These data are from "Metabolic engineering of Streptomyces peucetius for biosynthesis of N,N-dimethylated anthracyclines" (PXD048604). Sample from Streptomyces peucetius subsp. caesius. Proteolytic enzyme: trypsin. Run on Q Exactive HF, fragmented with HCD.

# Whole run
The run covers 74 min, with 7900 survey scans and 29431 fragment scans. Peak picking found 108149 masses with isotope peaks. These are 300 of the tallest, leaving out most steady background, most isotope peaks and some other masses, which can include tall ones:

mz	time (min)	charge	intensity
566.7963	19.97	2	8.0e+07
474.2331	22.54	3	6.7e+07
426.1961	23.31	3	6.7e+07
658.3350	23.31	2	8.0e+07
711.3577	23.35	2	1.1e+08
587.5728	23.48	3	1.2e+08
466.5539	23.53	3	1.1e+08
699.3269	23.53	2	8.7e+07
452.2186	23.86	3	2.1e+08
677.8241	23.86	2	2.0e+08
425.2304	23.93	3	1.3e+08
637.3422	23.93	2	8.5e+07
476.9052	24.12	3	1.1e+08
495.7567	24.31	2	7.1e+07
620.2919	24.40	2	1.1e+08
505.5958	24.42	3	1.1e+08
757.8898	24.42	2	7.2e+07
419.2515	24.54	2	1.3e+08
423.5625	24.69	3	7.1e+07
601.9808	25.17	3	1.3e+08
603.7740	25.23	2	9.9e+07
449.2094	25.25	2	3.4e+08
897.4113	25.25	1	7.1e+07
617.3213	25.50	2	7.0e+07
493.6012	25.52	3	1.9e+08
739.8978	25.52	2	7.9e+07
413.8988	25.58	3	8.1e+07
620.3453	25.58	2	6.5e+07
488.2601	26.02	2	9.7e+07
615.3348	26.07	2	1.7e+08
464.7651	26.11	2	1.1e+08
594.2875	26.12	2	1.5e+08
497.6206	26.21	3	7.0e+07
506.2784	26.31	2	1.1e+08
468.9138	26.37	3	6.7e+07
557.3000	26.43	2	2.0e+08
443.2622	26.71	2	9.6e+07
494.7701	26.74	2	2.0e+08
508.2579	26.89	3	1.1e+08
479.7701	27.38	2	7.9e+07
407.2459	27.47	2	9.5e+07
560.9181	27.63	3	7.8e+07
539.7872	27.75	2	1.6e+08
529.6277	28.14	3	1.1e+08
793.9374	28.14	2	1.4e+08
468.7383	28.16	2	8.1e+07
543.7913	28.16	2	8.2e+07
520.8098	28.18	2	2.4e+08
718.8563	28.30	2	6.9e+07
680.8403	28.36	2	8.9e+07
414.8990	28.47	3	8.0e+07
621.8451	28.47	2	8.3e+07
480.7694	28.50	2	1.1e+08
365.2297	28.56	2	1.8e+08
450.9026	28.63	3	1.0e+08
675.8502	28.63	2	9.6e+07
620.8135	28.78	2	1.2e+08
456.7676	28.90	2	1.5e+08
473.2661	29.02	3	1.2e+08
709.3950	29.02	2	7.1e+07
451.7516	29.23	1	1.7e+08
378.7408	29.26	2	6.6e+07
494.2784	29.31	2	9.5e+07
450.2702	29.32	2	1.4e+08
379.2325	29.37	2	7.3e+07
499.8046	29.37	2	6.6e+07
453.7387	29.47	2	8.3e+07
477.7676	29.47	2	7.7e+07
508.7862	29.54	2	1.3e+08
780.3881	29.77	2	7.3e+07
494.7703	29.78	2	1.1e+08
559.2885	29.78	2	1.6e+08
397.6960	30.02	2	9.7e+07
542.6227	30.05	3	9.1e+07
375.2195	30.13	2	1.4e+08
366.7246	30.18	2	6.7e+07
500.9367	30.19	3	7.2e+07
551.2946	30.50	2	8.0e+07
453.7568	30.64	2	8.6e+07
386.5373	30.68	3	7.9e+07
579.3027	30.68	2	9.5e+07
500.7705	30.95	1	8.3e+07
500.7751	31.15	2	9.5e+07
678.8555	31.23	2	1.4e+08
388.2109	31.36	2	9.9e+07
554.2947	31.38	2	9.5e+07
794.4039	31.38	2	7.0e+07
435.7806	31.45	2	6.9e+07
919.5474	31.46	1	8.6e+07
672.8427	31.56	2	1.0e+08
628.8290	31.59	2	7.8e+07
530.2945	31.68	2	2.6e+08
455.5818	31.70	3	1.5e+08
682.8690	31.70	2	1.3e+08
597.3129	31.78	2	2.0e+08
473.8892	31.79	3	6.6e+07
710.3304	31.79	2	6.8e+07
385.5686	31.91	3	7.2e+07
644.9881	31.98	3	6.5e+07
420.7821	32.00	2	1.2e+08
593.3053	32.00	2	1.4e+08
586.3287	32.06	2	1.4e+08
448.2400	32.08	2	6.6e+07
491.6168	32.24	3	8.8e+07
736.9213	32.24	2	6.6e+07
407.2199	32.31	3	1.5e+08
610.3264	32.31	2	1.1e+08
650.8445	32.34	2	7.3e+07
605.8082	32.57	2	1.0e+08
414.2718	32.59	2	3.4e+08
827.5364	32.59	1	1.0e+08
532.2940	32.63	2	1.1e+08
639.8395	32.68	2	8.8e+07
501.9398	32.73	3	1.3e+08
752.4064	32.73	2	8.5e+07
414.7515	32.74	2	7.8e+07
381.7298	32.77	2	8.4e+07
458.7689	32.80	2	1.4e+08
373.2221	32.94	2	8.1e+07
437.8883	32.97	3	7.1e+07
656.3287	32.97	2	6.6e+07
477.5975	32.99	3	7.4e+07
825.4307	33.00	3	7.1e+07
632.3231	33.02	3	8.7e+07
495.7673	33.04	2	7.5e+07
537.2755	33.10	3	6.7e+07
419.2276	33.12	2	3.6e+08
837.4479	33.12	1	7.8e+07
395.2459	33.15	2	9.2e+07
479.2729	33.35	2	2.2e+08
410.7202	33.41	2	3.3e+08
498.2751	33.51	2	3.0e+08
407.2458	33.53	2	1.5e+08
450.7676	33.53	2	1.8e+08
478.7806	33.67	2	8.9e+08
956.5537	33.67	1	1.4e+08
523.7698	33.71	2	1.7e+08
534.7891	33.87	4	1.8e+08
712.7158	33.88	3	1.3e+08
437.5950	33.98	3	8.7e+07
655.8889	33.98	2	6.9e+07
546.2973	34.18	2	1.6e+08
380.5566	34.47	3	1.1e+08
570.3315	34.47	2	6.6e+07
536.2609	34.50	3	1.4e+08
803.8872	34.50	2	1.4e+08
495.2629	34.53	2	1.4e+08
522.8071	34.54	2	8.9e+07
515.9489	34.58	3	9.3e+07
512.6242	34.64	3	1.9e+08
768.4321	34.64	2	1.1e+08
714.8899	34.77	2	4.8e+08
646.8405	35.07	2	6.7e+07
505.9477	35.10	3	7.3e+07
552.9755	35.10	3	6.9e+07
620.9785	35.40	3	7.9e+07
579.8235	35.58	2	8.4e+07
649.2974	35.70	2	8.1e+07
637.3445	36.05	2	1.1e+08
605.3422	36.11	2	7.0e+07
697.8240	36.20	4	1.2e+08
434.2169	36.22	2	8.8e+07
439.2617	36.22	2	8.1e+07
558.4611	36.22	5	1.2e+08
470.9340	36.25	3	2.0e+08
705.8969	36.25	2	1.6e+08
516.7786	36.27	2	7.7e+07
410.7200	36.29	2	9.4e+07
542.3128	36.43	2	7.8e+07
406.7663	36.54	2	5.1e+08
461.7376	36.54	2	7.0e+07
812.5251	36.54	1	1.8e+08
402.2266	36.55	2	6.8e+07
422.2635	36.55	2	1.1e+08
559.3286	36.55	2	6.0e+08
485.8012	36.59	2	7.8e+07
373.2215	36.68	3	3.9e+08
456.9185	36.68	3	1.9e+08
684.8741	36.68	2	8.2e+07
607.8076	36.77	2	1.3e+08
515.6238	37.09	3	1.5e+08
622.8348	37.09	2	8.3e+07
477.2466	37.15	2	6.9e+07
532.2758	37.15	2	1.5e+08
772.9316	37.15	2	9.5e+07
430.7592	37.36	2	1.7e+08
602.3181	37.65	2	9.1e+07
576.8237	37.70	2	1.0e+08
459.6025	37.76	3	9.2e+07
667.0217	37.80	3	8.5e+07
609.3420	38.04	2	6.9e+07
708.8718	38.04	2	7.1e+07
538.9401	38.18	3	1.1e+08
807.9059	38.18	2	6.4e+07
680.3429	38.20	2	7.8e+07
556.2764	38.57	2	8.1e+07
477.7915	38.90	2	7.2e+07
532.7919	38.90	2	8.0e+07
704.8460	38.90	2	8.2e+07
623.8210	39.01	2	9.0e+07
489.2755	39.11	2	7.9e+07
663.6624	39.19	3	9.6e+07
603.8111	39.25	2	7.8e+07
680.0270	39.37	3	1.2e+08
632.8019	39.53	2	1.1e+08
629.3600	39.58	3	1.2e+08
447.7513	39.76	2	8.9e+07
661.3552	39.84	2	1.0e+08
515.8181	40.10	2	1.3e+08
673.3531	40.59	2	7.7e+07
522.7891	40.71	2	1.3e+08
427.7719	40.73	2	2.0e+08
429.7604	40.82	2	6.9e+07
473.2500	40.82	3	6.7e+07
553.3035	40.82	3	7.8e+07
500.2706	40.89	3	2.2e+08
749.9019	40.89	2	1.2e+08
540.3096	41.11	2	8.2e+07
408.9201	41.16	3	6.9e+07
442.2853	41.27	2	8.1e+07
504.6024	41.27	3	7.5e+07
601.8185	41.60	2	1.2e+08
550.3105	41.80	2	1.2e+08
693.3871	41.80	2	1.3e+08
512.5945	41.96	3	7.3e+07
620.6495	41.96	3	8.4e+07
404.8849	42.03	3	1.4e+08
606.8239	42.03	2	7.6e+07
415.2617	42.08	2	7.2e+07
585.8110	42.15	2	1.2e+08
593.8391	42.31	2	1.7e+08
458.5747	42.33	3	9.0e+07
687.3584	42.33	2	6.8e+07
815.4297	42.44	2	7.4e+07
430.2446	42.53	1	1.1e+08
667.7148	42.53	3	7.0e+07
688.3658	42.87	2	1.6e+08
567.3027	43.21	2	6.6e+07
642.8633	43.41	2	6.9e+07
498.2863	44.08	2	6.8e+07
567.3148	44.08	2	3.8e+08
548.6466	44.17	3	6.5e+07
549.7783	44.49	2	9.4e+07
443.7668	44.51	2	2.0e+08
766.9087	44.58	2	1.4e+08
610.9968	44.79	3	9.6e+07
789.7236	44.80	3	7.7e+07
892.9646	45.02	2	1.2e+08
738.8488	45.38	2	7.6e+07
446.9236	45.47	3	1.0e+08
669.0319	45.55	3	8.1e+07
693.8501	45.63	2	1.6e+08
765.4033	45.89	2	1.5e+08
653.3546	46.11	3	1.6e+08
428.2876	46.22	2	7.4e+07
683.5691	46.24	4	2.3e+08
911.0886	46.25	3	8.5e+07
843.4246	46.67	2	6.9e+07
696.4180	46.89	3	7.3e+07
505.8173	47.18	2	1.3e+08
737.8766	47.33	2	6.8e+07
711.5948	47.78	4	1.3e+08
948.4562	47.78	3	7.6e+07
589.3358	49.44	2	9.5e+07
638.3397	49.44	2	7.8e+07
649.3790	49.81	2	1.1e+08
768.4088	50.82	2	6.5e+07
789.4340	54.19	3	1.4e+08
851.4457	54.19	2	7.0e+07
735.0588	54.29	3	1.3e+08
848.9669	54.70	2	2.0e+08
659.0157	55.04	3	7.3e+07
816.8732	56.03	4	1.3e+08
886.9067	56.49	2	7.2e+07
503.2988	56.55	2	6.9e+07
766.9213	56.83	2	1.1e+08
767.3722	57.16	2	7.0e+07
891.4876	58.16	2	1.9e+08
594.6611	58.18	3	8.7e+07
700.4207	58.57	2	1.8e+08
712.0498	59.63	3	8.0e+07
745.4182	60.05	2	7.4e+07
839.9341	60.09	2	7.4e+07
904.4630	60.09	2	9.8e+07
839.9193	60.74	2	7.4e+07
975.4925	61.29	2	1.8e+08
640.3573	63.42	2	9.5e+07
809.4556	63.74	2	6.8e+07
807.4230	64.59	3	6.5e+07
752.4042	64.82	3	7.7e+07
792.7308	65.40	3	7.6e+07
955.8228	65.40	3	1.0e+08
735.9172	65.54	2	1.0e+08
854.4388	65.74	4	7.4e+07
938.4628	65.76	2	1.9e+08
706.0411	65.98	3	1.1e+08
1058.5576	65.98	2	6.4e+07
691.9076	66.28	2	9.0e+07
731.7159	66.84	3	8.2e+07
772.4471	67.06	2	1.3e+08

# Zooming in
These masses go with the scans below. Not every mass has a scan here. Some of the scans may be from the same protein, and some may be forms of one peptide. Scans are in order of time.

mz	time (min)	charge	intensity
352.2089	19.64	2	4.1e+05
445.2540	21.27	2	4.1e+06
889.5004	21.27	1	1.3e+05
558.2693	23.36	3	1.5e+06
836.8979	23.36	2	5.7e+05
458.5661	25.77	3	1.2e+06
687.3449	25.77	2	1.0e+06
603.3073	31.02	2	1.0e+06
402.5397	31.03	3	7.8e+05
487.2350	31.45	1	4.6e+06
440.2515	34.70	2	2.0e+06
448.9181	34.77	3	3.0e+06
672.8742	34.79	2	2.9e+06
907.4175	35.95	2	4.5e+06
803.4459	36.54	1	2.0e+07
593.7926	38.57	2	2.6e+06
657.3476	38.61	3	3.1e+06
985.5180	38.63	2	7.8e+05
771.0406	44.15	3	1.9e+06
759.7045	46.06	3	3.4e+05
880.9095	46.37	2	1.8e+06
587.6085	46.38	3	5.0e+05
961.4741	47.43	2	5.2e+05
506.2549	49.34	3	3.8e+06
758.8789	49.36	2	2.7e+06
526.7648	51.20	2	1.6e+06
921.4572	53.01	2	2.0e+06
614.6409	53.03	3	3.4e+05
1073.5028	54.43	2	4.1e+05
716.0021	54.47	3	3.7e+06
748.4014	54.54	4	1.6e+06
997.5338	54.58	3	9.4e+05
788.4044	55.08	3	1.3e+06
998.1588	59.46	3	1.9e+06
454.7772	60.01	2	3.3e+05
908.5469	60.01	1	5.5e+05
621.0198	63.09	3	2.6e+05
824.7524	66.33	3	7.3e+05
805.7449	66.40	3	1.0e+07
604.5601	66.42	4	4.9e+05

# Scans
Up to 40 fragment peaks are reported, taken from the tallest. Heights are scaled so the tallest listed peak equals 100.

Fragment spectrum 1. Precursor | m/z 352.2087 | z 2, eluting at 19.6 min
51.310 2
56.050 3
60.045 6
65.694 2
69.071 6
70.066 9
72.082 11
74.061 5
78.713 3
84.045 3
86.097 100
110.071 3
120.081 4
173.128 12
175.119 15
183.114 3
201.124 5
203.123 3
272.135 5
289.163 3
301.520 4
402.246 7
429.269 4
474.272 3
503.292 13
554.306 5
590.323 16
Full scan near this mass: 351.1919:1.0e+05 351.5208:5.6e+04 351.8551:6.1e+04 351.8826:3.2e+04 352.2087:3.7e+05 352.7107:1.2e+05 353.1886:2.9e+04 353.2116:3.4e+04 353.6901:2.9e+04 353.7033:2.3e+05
Likeliest peptide: LSTVAGR [likely]
Ion assignments: {"175.119": "y1", "402.246": "y4", "503.292": "y5", "590.323": "y6", "201.124": "b2", "183.114": "b2-H2O", "173.128": "a2", "60.045": "immonium S", "72.082": "immonium V", "74.061": "immonium T", "86.097": "immonium L/I"}

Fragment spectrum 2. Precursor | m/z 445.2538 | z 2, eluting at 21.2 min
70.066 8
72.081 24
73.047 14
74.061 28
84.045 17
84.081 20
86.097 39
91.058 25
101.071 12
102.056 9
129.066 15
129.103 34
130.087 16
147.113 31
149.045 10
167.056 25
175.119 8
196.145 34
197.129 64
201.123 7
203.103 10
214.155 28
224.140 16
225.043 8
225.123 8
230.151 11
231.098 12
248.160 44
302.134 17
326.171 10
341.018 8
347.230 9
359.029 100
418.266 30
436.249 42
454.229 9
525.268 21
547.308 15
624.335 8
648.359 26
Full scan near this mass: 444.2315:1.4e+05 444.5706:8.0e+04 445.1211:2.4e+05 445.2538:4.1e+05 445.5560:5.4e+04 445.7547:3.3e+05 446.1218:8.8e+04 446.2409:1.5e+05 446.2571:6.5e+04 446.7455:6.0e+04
Likeliest peptide: QITEAVTK [confident]
Ion assignments: {"147.113": "y1", "248.160": "y2", "347.230": "y3", "418.266": "y4", "547.308": "y5", "648.359": "y6", "129.103": "y1-H2O", "130.087": "y1-NH3", "230.151": "y2-H2O", "201.123": "y4-NH3++", "224.140": "b2-H2O", "225.123": "b2-NH3", "326.171": "b3-NH3", "454.229": "b4-H2O", "525.268": "b5-H2O", "624.335": "b6-H2O", "101.071": "a1", "214.155": "a2", "436.249": "prec-H2O++", "203.103": "internal-TE-CO", "231.098": "internal-TE", "302.134": "internal-TEA", "72.081": "immonium V", "74.061": "immonium T", "84.045": "immonium E-H2O", "84.081": "immonium K-NH3", "86.097": "immonium L/I", "102.056": "immonium E"}

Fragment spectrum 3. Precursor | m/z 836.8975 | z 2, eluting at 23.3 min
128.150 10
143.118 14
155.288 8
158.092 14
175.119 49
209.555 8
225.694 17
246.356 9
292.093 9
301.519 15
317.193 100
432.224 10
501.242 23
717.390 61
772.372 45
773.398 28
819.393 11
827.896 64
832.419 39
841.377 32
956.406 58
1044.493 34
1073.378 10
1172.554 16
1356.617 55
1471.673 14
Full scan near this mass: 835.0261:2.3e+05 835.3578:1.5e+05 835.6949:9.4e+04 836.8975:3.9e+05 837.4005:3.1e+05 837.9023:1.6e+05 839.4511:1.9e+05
Likeliest peptide: ESQRQPDDLTADAAR [confident]
Protein: Glycerol-3-phosphate dehydrogenase/oxidase (OGH68_21795, A0ABY6ICY5)
Ion assignments: {"175.119": "y1", "317.193": "y3", "432.224": "y4", "717.390": "y7", "832.419": "y8", "1044.493": "y10", "1172.554": "y11", "772.372": "y14++", "501.242": "b4", "841.377": "b7", "956.406": "b8", "1356.617": "b12", "158.092": "y1-NH3", "827.896": "prec-H2O++"}

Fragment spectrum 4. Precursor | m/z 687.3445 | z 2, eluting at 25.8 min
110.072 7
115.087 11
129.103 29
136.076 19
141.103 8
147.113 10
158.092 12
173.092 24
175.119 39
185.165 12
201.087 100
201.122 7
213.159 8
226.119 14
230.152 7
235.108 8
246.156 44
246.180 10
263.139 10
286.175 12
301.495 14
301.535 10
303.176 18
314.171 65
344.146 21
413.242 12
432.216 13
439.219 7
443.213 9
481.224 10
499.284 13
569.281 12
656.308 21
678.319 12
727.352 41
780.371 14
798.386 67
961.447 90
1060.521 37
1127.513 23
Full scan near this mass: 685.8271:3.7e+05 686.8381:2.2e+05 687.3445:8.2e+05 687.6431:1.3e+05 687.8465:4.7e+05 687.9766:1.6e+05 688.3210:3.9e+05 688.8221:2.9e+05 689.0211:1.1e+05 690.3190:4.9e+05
Likeliest peptide: AEIVYAASHEGAR [confident]
Protein: Glycerol-3-phosphate dehydrogenase/oxidase (OGH68_21795, A0ABY6ICY5)
Ion assignments: {"175.119": "y1", "246.156": "y2", "303.176": "y3", "432.216": "y4", "569.281": "y5", "656.308": "y6", "727.352": "y7", "798.386": "y8", "961.447": "y9", "481.224": "y9++", "1060.521": "y10", "201.087": "b2", "314.171": "b3", "413.242": "b4", "158.092": "y1-NH3", "780.371": "y8-H2O", "173.092": "a2", "286.175": "a3", "185.165": "internal-IV-CO", "213.159": "internal-IV", "235.108": "internal-YA", "263.139": "internal-VY", "110.072": "immonium H", "136.076": "immonium Y"}

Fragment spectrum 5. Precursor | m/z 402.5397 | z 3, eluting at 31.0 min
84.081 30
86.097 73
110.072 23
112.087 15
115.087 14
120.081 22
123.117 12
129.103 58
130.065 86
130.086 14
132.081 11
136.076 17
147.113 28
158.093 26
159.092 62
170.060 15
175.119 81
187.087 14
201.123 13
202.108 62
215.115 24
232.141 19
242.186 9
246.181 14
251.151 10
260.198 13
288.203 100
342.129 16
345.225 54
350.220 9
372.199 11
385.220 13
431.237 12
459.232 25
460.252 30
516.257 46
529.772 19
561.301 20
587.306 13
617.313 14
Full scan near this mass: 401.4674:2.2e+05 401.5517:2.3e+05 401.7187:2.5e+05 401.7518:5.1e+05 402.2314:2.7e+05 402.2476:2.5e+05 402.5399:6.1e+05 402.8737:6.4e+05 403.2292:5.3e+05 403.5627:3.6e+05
Likeliest peptide: RSGASWTDIGR [confident]
Protein: ATP-dependent Clp protease ATP-binding subunit (OGH68_25595, A0ABY6IF90)
Ion assignments: {"175.119": "y1", "232.141": "y2", "345.225": "y3", "460.252": "y4", "561.301": "y5", "372.199": "b4", "459.232": "b5", "516.257": "b10++", "158.093": "y1-NH3", "215.115": "y2-NH3", "431.237": "a5", "86.097": "immonium L/I", "112.087": "immonium R-NH3", "159.092": "immonium W"}

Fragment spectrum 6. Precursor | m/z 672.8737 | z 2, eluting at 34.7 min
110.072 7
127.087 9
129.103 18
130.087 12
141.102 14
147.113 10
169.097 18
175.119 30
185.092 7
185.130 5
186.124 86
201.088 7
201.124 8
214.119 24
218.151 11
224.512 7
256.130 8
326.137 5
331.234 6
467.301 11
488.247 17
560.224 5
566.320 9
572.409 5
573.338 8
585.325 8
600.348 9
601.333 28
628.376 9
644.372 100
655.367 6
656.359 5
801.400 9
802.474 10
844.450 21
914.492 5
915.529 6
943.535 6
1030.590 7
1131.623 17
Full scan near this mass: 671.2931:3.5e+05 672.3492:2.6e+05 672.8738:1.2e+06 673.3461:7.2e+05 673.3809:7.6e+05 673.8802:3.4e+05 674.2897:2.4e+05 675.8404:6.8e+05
Likeliest peptide: NVTDIDDKIIAK [confident]
Protein: Cysteine--tRNA ligase (cysS, A0ABY6I7I7)
Ion assignments: {"147.113": "y1", "218.151": "y2", "331.234": "y3", "572.409": "y5", "802.474": "y7", "1030.590": "y9", "1131.623": "y10", "566.320": "y10++", "214.119": "b2", "129.103": "y1-H2O", "130.087": "y1-NH3", "201.124": "y2-NH3", "186.124": "a2"}

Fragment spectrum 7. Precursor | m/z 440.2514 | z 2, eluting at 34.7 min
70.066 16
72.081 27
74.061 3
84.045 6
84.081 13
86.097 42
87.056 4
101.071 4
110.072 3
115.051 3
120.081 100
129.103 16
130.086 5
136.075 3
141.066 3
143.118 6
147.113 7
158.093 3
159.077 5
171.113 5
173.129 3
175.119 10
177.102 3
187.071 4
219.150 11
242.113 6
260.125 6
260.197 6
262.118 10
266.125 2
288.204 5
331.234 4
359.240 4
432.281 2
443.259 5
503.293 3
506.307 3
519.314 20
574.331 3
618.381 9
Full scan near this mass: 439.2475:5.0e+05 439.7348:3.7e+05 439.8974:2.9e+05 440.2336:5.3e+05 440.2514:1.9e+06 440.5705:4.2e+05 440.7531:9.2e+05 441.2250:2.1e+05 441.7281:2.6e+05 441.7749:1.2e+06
Likeliest peptide: GGFVSTALK [confident]
Ion assignments: {"147.113": "y1", "260.197": "y2", "331.234": "y3", "432.281": "y4", "519.314": "y5", "618.381": "y6", "115.051": "b2", "262.118": "b3", "129.103": "y1-H2O", "130.086": "y1-NH3", "87.056": "a2", "242.113": "internal-STA-H2O", "260.125": "internal-STA", "72.081": "immonium V", "74.061": "immonium T", "84.081": "immonium K-NH3", "86.097": "immonium L/I", "120.081": "immonium F"}

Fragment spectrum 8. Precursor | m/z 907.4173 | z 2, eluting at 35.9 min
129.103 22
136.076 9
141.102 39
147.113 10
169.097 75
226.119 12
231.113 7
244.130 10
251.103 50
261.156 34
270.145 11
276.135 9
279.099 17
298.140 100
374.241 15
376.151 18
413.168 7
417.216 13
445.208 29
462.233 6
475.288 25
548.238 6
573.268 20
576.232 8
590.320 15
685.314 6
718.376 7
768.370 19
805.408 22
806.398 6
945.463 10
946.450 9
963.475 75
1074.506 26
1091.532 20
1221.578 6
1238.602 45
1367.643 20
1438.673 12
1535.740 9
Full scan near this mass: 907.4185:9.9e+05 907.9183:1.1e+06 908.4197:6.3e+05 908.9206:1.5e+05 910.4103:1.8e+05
Likeliest peptide: no confident match

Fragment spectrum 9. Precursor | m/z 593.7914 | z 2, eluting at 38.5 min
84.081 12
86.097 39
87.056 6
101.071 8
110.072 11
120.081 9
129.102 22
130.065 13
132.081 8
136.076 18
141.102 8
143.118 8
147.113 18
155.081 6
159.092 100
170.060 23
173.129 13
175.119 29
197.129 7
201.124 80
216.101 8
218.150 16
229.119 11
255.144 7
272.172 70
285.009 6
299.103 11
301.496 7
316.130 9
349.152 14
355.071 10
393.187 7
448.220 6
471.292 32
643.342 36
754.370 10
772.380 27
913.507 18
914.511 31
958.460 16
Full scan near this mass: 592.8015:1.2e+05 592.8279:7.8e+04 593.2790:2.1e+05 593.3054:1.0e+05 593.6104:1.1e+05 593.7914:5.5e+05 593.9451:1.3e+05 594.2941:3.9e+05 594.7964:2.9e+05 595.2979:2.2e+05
Likeliest peptide: DIWEGDGPVAK [confident]
Protein: Peptidyl-prolyl cis-trans isomerase (OGH68_06845, A0ABY6I2K9)
Ion assignments: {"147.113": "y1", "218.150": "y2", "471.292": "y5", "643.342": "y7", "772.380": "y8", "958.460": "y9", "229.119": "b2", "129.102": "y1-H2O", "754.370": "y8-H2O", "201.124": "a2", "155.081": "internal-GP", "197.129": "internal-PV", "316.130": "internal-WE", "84.081": "immonium K-NH3", "86.097": "immonium L/I", "159.092": "immonium W"}

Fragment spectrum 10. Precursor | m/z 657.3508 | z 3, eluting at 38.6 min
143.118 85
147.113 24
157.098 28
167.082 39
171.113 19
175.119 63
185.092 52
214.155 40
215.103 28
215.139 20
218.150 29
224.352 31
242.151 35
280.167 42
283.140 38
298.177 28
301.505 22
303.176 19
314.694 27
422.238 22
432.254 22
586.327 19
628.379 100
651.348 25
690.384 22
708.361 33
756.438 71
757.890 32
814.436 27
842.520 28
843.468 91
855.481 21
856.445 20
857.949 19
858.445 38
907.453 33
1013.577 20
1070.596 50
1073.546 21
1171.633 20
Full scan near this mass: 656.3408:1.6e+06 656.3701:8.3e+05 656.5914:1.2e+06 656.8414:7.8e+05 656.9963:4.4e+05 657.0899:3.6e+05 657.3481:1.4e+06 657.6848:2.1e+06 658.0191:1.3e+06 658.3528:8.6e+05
Likeliest peptide: SAPSLVDETGGLSGAPVKER [probable]
Ion assignments: {"175.119": "y1", "432.254": "y3", "628.379": "y5", "314.694": "y5++", "756.438": "y7", "843.468": "y8", "422.238": "y8++", "1013.577": "y10", "1070.596": "y11", "1171.633": "y12", "586.327": "y12++", "708.361": "y14++", "757.890": "y15++", "814.436": "y16++", "857.949": "y17++", "651.348": "prec-H2O+++", "143.118": "internal-GL-CO", "157.098": "internal-PS-CO", "167.082": "internal-PS-H2O", "171.113": "internal-GL", "185.092": "internal-PS", "215.103": "internal-VD", "280.167": "internal-PSL-H2O", "298.177": "internal-PSL", "858.445": "y17++ iso1"}

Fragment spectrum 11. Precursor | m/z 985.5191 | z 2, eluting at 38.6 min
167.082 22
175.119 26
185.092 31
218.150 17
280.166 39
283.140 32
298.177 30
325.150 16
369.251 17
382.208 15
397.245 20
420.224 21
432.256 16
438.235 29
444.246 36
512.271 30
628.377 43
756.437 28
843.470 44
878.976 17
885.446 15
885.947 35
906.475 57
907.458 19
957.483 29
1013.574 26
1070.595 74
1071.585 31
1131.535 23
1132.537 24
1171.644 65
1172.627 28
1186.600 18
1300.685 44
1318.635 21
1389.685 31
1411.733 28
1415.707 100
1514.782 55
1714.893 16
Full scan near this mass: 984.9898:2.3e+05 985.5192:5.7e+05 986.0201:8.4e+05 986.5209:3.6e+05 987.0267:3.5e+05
The same neutral mass as scan 10, in a different charge state and at about the same time. Shared peaks include scan 10's y1, y3, y5, y7, y8, y10, y11 and y12.
Likeliest peptide: SAPSLVDETGGLSGAPVKER [confident]
Ion assignments: {"175.119": "y1", "432.256": "y3", "628.377": "y5", "756.437": "y7", "843.470": "y8", "1013.574": "y10", "1070.595": "y11", "1171.644": "y12", "1300.685": "y13", "1415.707": "y14", "1514.782": "y15", "1714.893": "y17", "906.475": "y18++", "325.150": "b4-H2O", "438.235": "b5-H2O", "167.082": "internal-PS-H2O", "185.092": "internal-PS", "280.166": "internal-PSL-H2O", "298.177": "internal-PSL", "397.245": "internal-PSLV", "512.271": "internal-PSLVD"}

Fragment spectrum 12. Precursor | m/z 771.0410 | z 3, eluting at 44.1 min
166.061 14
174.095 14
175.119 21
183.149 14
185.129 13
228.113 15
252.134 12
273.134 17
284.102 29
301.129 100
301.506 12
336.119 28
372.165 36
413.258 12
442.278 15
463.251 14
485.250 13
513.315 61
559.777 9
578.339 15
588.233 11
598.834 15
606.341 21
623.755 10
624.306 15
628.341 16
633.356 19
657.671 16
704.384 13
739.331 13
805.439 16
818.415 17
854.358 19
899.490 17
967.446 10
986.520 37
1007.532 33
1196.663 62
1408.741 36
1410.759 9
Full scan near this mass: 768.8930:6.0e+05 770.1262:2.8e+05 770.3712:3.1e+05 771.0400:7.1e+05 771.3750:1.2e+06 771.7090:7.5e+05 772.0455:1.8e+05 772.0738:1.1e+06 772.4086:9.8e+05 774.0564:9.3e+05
Likeliest peptide: no reliable match

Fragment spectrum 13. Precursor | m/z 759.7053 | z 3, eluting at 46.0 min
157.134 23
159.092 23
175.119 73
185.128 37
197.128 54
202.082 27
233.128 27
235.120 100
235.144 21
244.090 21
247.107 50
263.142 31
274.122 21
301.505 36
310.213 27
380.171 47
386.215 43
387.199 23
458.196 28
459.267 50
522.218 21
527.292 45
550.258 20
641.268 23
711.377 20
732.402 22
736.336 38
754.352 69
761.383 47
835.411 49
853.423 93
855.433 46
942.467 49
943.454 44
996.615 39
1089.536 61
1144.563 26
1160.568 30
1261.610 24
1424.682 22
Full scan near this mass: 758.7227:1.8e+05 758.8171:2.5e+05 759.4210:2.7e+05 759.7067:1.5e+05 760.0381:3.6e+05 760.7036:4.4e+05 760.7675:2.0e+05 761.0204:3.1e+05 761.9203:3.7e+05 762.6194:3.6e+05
Likeliest peptide: HPYAGDLVYTAFSGSHQDAIK [confident]
Protein: 2-isopropylmalate synthase (leuA, A0ABY6I4Y8)
Ion assignments: {"711.377": "y6", "855.433": "y8", "942.467": "y9", "1089.536": "y10", "1160.568": "y11", "1261.610": "y12", "1424.682": "y13", "235.120": "b2", "641.268": "b6", "754.352": "b7", "853.423": "b8", "380.171": "b3-H2O", "736.336": "b7-H2O", "835.411": "b8-H2O", "550.258": "b10-H2O++", "157.134": "internal-AI-CO", "185.128": "internal-AI", "235.144": "internal-VY-CO", "263.142": "internal-VY"}

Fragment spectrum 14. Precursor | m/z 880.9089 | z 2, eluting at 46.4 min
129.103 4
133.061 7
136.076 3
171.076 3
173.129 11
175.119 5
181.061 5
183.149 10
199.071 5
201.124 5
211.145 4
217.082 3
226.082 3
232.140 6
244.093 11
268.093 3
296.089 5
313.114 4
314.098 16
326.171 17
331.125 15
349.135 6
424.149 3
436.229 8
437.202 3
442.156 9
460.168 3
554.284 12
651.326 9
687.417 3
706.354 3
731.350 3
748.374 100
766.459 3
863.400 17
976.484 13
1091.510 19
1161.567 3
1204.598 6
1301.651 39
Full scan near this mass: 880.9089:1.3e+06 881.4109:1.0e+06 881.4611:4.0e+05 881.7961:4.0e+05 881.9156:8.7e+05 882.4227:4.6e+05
Likeliest peptide: ESDQPLDLDPSQGFGR [confident]
Protein: ATP-dependent Clp protease ATP-binding subunit (OGH68_25595, A0ABY6IF90)
Ion assignments: {"175.119": "y1", "232.140": "y2", "436.229": "y4", "651.326": "y6", "748.374": "y7", "863.400": "y8", "976.484": "y9", "1091.510": "y10", "1204.598": "y11", "1301.651": "y12", "217.082": "b2", "460.168": "b4", "731.350": "y7-NH3", "706.354": "y13-H2O++", "199.071": "b2-H2O", "314.098": "b3-H2O", "442.156": "b4-H2O", "183.149": "internal-PL-CO", "211.145": "internal-PL", "244.093": "internal-DQ", "313.114": "internal-SDQ-H2O", "326.171": "internal-PLD", "331.125": "internal-SDQ", "554.284": "internal-PLDLD"}

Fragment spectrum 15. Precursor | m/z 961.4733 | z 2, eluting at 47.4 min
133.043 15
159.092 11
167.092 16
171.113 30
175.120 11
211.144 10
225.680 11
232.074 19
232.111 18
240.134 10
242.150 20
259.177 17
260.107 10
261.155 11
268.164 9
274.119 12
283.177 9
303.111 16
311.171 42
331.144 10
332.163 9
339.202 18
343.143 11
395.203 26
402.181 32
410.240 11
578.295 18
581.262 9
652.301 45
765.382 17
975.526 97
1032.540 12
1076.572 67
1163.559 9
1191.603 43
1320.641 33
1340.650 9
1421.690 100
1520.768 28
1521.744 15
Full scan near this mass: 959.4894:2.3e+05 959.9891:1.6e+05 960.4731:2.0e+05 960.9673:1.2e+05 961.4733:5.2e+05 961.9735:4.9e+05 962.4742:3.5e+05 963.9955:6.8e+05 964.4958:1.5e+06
Likeliest peptide: VAAC(+57.02)VTEDTPLLGAEGYR [confident]
Protein: Glycerol-3-phosphate dehydrogenase/oxidase (OGH68_21795, A0ABY6ICY5)
Ion assignments: {"175.120": "y1", "395.203": "y3", "652.301": "y6", "765.382": "y7", "975.526": "y9", "1076.572": "y10", "1191.603": "y11", "1320.641": "y12", "1421.690": "y13", "1520.768": "y14", "171.113": "b2", "242.150": "b3", "402.181": "b4", "211.144": "internal-PL", "232.074": "internal-AC(+57.02)", "232.111": "internal-C(+57.02)V-CO", "260.107": "internal-C(+57.02)V", "303.111": "internal-AAC(+57.02)", "331.144": "internal-AC(+57.02)V", "133.043": "immonium C(cam)"}

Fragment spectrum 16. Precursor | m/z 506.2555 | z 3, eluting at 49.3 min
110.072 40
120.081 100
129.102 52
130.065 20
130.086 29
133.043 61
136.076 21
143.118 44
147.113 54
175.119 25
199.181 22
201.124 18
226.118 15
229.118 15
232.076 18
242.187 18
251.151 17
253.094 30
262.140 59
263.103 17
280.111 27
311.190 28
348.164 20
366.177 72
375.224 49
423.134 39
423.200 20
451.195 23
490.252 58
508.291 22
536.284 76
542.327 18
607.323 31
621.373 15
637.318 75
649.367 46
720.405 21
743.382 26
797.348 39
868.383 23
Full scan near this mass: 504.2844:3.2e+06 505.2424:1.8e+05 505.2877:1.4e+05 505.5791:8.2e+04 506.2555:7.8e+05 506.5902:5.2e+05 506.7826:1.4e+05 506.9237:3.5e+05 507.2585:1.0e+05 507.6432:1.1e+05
Likeliest peptide: IDHIGIAC(+57.02)FDLDK [confident]
Ion assignments: {"147.113": "y1", "262.140": "y2", "375.224": "y3", "490.252": "y4", "637.318": "y5", "797.348": "y6", "868.383": "y7", "229.118": "b2", "366.177": "b3", "536.284": "b5", "649.367": "b6", "720.405": "b7", "129.102": "y1-H2O", "130.086": "y1-NH3", "348.164": "b3-H2O", "201.124": "a2", "508.291": "a5", "621.373": "a6", "232.076": "internal-AC(+57.02)", "251.151": "internal-HI", "253.094": "internal-DH", "263.103": "internal-FD", "423.134": "internal-C(+57.02)FD", "423.200": "internal-DHIG", "110.072": "immonium H", "120.081": "immonium F", "133.043": "immonium C(cam)"}

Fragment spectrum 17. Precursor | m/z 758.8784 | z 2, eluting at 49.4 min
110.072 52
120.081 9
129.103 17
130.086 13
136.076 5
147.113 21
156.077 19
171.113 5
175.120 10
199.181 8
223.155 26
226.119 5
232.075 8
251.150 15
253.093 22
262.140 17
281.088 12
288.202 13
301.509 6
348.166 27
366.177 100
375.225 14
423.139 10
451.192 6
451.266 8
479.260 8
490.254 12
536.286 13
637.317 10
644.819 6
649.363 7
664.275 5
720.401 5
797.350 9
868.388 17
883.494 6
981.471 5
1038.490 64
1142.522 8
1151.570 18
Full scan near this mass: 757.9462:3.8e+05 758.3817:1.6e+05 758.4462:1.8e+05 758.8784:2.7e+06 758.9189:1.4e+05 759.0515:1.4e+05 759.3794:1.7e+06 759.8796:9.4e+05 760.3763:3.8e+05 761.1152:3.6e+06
The same neutral mass as scan 16, at another charge and at about the same time. Shared peaks include that scan's b7, y1, y2, y3, y4, y5, y6 and y7.
Likeliest peptide: IDHIGIAC(+57.02)FDLDK [confident]
Ion assignments: {"147.113": "y1", "262.140": "y2", "375.225": "y3", "490.254": "y4", "637.317": "y5", "797.350": "y6", "868.388": "y7", "981.471": "y8", "1038.490": "y9", "1151.570": "y10", "644.819": "y11++", "366.177": "b3", "479.260": "b4", "536.286": "b5", "649.363": "b6", "720.401": "b7", "1142.522": "b10", "129.103": "y1-H2O", "130.086": "y1-NH3", "348.166": "b3-H2O", "451.266": "a4", "171.113": "internal-IG", "223.155": "internal-HI-CO", "232.075": "internal-AC(+57.02)", "251.150": "internal-HI", "253.093": "internal-DH", "110.072": "immonium H", "120.081": "immonium F"}

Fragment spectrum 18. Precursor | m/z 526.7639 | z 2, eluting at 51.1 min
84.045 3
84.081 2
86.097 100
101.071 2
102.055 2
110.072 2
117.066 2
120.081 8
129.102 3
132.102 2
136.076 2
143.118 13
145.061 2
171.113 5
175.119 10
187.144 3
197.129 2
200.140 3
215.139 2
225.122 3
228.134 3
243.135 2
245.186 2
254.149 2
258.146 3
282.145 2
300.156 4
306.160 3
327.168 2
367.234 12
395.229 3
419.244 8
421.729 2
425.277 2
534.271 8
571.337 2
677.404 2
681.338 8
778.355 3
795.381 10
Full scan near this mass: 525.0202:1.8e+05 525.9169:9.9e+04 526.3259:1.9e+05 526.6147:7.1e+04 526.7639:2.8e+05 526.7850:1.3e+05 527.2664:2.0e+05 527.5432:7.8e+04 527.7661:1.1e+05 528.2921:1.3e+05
Likeliest peptide: SGLNFDIMR [confident]
Protein: Cysteine--tRNA ligase (cysS, A0ABY6I7I7)
Ion assignments: {"175.119": "y1", "306.160": "y2", "419.244": "y3", "534.271": "y4", "681.338": "y5", "795.381": "y6", "145.061": "b2", "258.146": "b3", "778.355": "y6-NH3", "117.066": "a2", "143.118": "internal-GL-CO", "171.113": "internal-GL", "200.140": "internal-LN-CO", "228.134": "internal-LN", "86.097": "immonium L/I", "120.081": "immonium F"}

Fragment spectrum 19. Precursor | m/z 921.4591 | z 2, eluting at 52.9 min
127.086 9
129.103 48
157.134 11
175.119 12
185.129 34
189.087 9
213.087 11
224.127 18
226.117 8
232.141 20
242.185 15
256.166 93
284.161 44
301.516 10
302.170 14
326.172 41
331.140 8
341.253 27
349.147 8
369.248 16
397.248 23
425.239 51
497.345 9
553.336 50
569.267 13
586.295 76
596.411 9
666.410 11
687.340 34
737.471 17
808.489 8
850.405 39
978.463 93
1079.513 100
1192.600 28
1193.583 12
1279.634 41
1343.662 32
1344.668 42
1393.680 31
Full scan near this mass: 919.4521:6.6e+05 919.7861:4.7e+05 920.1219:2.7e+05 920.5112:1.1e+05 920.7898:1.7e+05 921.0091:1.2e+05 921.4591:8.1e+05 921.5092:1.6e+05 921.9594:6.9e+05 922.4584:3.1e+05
Likeliest peptide: TSLFNSLTGAYTPQEGR [confident]
Ion assignments: {"175.119": "y1", "232.141": "y2", "586.295": "y5", "687.340": "y6", "850.405": "y7", "978.463": "y9", "1079.513": "y10", "1192.600": "y11", "1279.634": "y12", "1393.680": "y13", "189.087": "b2", "302.170": "b3", "569.267": "y5-NH3", "284.161": "b3-H2O", "226.117": "internal-PQ"}

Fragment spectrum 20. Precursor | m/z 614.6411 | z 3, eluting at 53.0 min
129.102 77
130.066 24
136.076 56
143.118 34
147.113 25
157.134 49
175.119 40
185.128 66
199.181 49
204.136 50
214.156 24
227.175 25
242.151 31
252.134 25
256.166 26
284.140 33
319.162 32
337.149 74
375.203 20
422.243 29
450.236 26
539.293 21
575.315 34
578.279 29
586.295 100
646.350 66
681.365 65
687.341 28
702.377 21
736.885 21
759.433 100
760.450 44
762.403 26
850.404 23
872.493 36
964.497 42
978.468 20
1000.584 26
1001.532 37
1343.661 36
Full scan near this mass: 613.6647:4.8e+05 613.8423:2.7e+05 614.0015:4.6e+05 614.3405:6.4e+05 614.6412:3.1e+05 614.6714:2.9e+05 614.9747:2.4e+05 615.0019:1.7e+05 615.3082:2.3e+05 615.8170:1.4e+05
Same neutral mass as scan 19, in a different charge state and at about the same time. Shared peaks include that scan's y1, y5, y6, y7 and y9.
Likeliest peptide: TSLFNSLTGAYTPQEGR [probable]
Ion assignments: {"175.119": "y1", "586.295": "y5", "687.341": "y6", "850.404": "y7", "978.468": "y9", "136.076": "immonium Y"}

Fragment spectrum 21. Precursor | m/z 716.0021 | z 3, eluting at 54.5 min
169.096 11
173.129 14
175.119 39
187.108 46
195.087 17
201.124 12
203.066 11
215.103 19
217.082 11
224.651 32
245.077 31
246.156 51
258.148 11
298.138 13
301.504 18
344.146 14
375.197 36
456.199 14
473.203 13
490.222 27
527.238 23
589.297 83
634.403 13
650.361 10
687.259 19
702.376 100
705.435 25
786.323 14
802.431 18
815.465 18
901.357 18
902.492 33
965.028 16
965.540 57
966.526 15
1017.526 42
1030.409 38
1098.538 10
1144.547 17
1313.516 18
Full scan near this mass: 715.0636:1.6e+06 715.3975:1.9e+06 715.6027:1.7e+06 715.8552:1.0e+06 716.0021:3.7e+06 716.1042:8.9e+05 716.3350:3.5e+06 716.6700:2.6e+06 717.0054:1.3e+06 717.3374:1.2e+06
Likeliest peptide: GHNFAC(+57.02)VDEVDSILVDEAR [confident]
Ion assignments: {"175.119": "y1", "246.156": "y2", "375.197": "y3", "490.222": "y4", "589.297": "y5", "702.376": "y6", "815.465": "y7", "902.492": "y8", "1017.526": "y9", "195.087": "b2", "456.199": "b4", "527.238": "b5", "687.259": "b6", "786.323": "b7", "901.357": "b8", "1030.409": "b9", "473.203": "y4-NH3", "1313.516": "b12-H2O", "173.129": "internal-SI-CO", "187.108": "internal-VD-CO", "201.124": "internal-SI", "203.066": "internal-DS", "215.103": "internal-VD", "217.082": "internal-DE-CO", "245.077": "internal-DE", "344.146": "internal-VDE"}

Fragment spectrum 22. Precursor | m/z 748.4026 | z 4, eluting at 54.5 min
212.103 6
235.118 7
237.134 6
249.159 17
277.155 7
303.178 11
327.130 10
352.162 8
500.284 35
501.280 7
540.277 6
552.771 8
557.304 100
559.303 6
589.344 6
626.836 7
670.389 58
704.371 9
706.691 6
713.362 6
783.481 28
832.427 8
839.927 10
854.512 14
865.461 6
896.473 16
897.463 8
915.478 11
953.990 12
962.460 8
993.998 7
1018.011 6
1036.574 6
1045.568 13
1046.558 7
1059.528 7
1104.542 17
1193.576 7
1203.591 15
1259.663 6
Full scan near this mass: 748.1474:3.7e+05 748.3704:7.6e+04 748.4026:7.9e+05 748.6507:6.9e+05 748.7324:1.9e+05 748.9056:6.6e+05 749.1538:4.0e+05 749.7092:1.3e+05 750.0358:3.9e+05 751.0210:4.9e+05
Likeliest peptide: YLDGDKAGAAAAVPHQLIDQTALLGPVER selected as M+1 [probable]
Ion assignments: {"500.284": "y4", "557.304": "y5", "670.389": "y6", "783.481": "y7", "854.512": "y8", "277.155": "b2", "962.460": "b10", "1104.542": "b12", "552.771": "b12++", "1203.591": "b13", "839.927": "b17++", "896.473": "b18++", "953.990": "b19++", "1018.011": "b20++", "540.277": "y5-NH3", "1059.528": "b21-H2O++", "249.159": "a2", "235.118": "internal-PH", "589.344": "internal-PHQLI", "704.371": "internal-PHQLID"}

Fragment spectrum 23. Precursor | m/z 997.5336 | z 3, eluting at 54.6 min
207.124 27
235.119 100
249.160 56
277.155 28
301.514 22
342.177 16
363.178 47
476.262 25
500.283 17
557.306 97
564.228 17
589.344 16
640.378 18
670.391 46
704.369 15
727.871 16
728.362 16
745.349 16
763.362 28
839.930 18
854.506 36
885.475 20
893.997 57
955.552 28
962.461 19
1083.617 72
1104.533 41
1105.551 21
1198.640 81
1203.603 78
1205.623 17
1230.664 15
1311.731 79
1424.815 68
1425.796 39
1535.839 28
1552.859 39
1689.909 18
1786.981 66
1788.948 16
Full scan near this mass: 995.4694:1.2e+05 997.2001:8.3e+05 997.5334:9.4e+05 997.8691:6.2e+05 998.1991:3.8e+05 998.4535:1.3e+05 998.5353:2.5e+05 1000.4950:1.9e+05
Likeliest peptide: YLDGDKAGAAAAVPHQLIDQTALLGPVER selected as M+1 [confident]
Ion assignments: {"500.283": "y4", "557.306": "y5", "670.391": "y6", "854.506": "y8", "955.552": "y9", "1083.617": "y10", "1198.640": "y11", "1311.731": "y12", "1424.815": "y13", "1552.859": "y14", "1689.909": "y15", "1786.981": "y16", "893.997": "y16++", "277.155": "b2", "564.228": "b5", "763.362": "b7", "962.461": "b10", "1104.533": "b12", "1203.603": "b13", "839.930": "b17++", "1535.839": "y14-NH3", "885.475": "y16-NH3++", "745.349": "b7-H2O", "249.160": "a2", "207.124": "internal-PH-CO", "235.119": "internal-PH", "363.178": "internal-PHQ", "476.262": "internal-PHQL", "589.344": "internal-PHQLI", "704.369": "internal-PHQLID"}

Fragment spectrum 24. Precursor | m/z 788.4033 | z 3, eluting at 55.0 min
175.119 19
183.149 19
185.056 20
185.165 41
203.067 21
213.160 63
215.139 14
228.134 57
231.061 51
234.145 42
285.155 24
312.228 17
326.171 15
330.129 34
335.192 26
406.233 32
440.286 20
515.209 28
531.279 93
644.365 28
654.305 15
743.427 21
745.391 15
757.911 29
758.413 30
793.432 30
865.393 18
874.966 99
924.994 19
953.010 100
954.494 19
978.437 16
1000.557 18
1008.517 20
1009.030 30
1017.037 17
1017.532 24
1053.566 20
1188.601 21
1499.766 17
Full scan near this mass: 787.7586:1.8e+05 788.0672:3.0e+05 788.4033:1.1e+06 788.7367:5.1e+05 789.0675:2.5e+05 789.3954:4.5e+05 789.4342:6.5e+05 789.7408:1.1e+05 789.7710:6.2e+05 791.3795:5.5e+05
Likeliest peptide: DDVQGVYAGLRPLLAGESDATSK selected as M+1 [confident]
Protein: Glycerol-3-phosphate dehydrogenase/oxidase (OGH68_21795, A0ABY6ICY5)
Ion assignments: {"234.145": "y2", "335.192": "y3", "406.233": "y4", "865.393": "y9", "1188.601": "y12", "757.911": "y15++", "793.432": "y16++", "874.966": "y17++", "953.010": "y19++", "1017.037": "y20++", "231.061": "b2", "330.129": "b3", "515.209": "b5", "1008.517": "y20-NH3++", "203.067": "a2", "228.134": "internal-VQ", "285.155": "internal-VQG", "758.413": "y15++ iso1", "1017.532": "y20++ iso1"}

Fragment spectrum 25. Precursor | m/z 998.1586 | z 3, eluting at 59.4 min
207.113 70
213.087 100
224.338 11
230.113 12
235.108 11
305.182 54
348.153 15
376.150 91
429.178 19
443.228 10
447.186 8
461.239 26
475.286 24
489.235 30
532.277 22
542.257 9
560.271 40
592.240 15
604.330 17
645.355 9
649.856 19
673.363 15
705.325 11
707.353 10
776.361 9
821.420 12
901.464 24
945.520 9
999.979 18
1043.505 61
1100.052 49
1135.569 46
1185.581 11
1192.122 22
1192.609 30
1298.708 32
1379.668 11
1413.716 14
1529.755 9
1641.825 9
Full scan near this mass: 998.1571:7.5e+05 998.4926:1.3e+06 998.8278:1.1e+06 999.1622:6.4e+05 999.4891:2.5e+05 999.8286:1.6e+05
Likeliest peptide: SFPDYLALSNQDIDDLRQPAEEGITGK [confident]
Protein: Cysteine--tRNA ligase (cysS, A0ABY6I7I7)
Ion assignments: {"305.182": "y3", "475.286": "y5", "604.330": "y6", "901.464": "y9", "1298.708": "y12", "649.856": "y12++", "1413.716": "y13", "1641.825": "y15", "821.420": "y15++", "999.979": "y18++", "1043.505": "y19++", "1100.052": "y20++", "1135.569": "y21++", "1192.122": "y22++", "1379.668": "y25++", "235.108": "b2", "447.186": "b4", "429.178": "b4-H2O", "592.240": "b5-H2O", "705.325": "b6-H2O", "776.361": "b7-H2O", "207.113": "a2", "213.087": "internal-PD", "376.150": "internal-PDY", "443.228": "internal-LSNQ", "489.235": "internal-PDYL", "560.271": "internal-PDYLA"}

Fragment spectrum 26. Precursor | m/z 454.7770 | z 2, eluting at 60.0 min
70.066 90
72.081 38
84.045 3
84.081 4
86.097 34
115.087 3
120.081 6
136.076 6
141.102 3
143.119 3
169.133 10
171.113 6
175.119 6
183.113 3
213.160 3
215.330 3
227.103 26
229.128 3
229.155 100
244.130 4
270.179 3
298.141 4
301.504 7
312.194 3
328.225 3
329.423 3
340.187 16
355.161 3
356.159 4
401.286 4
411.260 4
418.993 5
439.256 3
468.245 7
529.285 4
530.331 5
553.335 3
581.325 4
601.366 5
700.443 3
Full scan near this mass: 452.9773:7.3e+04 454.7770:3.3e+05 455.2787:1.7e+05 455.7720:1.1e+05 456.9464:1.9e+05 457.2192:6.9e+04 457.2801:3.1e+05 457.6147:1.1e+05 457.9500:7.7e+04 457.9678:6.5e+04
Likeliest peptide: LGAPEIVPL [probable]
Protein: Glycerol-3-phosphate dehydrogenase/oxidase (OGH68_21795, A0ABY6ICY5)
Ion assignments: {"229.155": "y2", "328.225": "y3", "171.113": "b2", "468.245": "b5", "581.325": "b6", "143.119": "a2", "553.335": "a6", "213.160": "internal-IV", "227.103": "internal-PE", "298.141": "internal-APE", "340.187": "internal-PEI", "355.161": "internal-GAPE", "439.256": "internal-PEIV", "70.066": "immonium P", "72.081": "immonium V", "84.045": "immonium E-H2O", "86.097": "immonium L/I"}

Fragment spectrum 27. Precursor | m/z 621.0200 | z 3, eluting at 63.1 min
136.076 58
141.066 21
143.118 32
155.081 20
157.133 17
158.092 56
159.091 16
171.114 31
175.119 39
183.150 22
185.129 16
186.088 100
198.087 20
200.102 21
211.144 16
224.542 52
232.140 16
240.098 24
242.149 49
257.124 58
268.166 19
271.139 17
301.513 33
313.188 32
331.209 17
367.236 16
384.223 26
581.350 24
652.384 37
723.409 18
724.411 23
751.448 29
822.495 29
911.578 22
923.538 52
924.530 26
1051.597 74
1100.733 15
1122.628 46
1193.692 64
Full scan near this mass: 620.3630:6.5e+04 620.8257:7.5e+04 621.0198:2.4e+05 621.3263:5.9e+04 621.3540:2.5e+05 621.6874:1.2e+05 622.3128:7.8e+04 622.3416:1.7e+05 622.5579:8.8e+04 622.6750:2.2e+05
Likeliest peptide: NAAAGLAVAAGATAVAHLVGR [confident]
Ion assignments: {"175.119": "y1", "232.140": "y2", "331.209": "y3", "581.350": "y5", "652.384": "y6", "751.448": "y7", "822.495": "y8", "923.538": "y9", "1051.597": "y11", "1122.628": "y12", "1193.692": "y13", "186.088": "b2", "257.124": "b3", "240.098": "b3-NH3", "158.092": "a2", "143.118": "internal-GL-CO", "157.133": "internal-LA-CO", "171.114": "internal-GL", "185.129": "internal-LA", "200.102": "internal-AAG", "242.149": "internal-AGL", "271.139": "internal-AAAG", "313.188": "internal-AAGL"}

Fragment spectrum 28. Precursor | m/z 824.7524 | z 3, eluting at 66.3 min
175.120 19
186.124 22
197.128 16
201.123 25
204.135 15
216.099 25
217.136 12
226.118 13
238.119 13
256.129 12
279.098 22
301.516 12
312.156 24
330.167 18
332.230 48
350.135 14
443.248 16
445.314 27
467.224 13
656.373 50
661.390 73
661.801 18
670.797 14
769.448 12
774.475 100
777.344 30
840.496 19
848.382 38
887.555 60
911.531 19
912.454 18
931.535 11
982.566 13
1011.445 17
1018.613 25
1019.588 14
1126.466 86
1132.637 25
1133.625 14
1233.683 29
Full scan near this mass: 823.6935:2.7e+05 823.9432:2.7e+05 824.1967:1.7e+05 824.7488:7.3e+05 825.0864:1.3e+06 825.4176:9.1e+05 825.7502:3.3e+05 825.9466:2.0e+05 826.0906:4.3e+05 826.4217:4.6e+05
Likeliest peptide: APGTYSAEAYDITNMIISEIKK(+57.02) [likely]; APGTYSAEAYDITNMIISEIK(+57.02)K [unlikely]
Localization is not certain.
Ion assignments (top candidate): {"204.135": "y1", "332.230": "y2", "445.314": "y3", "661.390": "y5", "774.475": "y6", "887.555": "y7", "1132.637": "y9", "1233.683": "y10", "226.118": "b3", "777.344": "b8", "848.382": "b9", "1011.445": "b10", "1126.466": "b11", "186.124": "y1-H2O", "201.123": "internal-IS", "216.099": "internal-TN", "238.119": "internal-PGT-H2O", "256.129": "internal-PGT", "279.098": "internal-YD", "312.156": "internal-DIT-H2O", "330.167": "internal-DIT", "350.135": "internal-AYD", "443.248": "internal-IISE"}

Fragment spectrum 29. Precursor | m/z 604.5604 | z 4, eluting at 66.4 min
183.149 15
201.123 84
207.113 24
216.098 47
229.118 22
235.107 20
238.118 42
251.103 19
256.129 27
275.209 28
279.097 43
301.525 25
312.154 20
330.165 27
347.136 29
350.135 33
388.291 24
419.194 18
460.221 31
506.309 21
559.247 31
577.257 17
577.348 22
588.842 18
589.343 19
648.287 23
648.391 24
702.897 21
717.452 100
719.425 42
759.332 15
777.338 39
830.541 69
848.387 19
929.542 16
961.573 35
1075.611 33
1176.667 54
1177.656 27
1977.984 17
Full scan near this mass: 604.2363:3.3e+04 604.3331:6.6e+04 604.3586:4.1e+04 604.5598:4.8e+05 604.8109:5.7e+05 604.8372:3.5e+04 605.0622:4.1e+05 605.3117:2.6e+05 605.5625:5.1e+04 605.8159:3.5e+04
Likeliest peptide: APGTYSAEAYDITNMIISEIKK [confident]
Ion assignments: {"275.209": "y2", "388.291": "y3", "717.452": "y6", "830.541": "y7", "961.573": "y8", "1075.611": "y9", "1176.667": "y10", "588.842": "y10++", "702.897": "y12++", "577.257": "b6", "648.287": "b7", "777.338": "b8", "848.387": "b9", "559.247": "b6-H2O", "759.332": "b8-H2O", "201.123": "internal-IS", "207.113": "internal-AY-CO", "216.098": "internal-TN", "229.118": "internal-DI", "235.107": "internal-AY", "238.118": "internal-PGT-H2O", "251.103": "internal-YS", "256.129": "internal-PGT", "279.097": "internal-YD", "312.154": "internal-DIT-H2O", "330.165": "internal-DIT", "347.136": "internal-TNM", "350.135": "internal-AYD", "419.194": "internal-PGTY", "460.221": "internal-ITNM", "589.343": "y10++ iso1"}

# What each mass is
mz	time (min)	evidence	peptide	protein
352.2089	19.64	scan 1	LSTVAGR (uncertain)	-
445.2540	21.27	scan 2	QITEAVTK	-
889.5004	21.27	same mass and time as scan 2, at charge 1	QITEAVTK	-
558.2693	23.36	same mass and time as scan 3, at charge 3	ESQRQPDDLTADAAR	Glycerol-3-phosphate dehydrogenase/oxidase (A0ABY6ICY5)
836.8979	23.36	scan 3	ESQRQPDDLTADAAR	Glycerol-3-phosphate dehydrogenase/oxidase (A0ABY6ICY5)
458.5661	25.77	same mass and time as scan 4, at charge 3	AEIVYAASHEGAR	Glycerol-3-phosphate dehydrogenase/oxidase (A0ABY6ICY5)
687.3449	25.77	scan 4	AEIVYAASHEGAR	Glycerol-3-phosphate dehydrogenase/oxidase (A0ABY6ICY5)
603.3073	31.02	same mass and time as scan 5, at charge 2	RSGASWTDIGR	ATP-dependent Clp protease ATP-binding subunit (A0ABY6IF90)
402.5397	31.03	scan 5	RSGASWTDIGR	ATP-dependent Clp protease ATP-binding subunit (A0ABY6IF90)
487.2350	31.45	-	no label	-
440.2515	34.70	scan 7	GGFVSTALK	-
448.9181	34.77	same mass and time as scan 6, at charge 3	NVTDIDDKIIAK	cysS
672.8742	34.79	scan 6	NVTDIDDKIIAK	cysS
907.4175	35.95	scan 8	no label	-
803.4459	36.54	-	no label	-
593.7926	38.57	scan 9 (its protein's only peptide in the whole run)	DIWEGDGPVAK	Peptidyl-prolyl cis-trans isomerase (A0ABY6I2K9) (rests on one peptide)
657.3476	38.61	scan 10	SAPSLVDETGGLSGAPVKER	-
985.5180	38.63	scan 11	SAPSLVDETGGLSGAPVKER	-
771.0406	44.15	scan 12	no label	-
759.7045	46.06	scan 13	HPYAGDLVYTAFSGSHQDAIK	leuA
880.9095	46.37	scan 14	ESDQPLDLDPSQGFGR	ATP-dependent Clp protease ATP-binding subunit (A0ABY6IF90)
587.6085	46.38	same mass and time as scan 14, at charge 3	ESDQPLDLDPSQGFGR	ATP-dependent Clp protease ATP-binding subunit (A0ABY6IF90)
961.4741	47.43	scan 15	VAAC(+57.02)VTEDTPLLGAEGYR	Glycerol-3-phosphate dehydrogenase/oxidase (A0ABY6ICY5)
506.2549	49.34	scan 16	IDHIGIAC(+57.02)FDLDK	-
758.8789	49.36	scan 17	IDHIGIAC(+57.02)FDLDK	-
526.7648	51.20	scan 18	SGLNFDIMR	cysS
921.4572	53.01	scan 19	TSLFNSLTGAYTPQEGR	-
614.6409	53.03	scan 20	TSLFNSLTGAYTPQEGR	-
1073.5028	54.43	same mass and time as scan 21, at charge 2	GHNFAC(+57.02)VDEVDSILVDEAR	-
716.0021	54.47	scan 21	GHNFAC(+57.02)VDEVDSILVDEAR	-
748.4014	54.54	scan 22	YLDGDKAGAAAAVPHQLIDQTALLGPVER selected as M+1	-
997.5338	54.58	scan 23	YLDGDKAGAAAAVPHQLIDQTALLGPVER selected as M+1	-
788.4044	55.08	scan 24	DDVQGVYAGLRPLLAGESDATSK selected as M+1	Glycerol-3-phosphate dehydrogenase/oxidase (A0ABY6ICY5)
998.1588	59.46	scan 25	SFPDYLALSNQDIDDLRQPAEEGITGK	cysS
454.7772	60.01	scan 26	LGAPEIVPL	Glycerol-3-phosphate dehydrogenase/oxidase (A0ABY6ICY5)
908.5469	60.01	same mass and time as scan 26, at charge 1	LGAPEIVPL	Glycerol-3-phosphate dehydrogenase/oxidase (A0ABY6ICY5)
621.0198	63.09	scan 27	NAAAGLAVAAGATAVAHLVGR	-
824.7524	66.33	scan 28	APGTYSAEAYDITNMIISEIKK(+57.02) (uncertain)	-
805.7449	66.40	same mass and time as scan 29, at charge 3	APGTYSAEAYDITNMIISEIKK	-
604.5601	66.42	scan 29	APGTYSAEAYDITNMIISEIKK	-

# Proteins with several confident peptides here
- Scans 3, 4, 15, 24 and 26: 5 peptides of Glycerol-3-phosphate dehydrogenase/oxidase (OGH68_21795, A0ABY6ICY5). These scans cover residues 335-357, 401-418, 475-487 and 545-568 of its 568 residues.
- Scans 5 and 14: 2 peptides of ATP-dependent Clp protease ATP-binding subunit (OGH68_25595, A0ABY6IF90). These scans cover residues 58-68 and 85-100 of its 245 residues.
- Scans 6, 18 and 25: 3 peptides of Cysteine--tRNA ligase (cysS, A0ABY6I7I7). These scans cover residues 44-52, 67-78 and 148-174 of its 465 residues.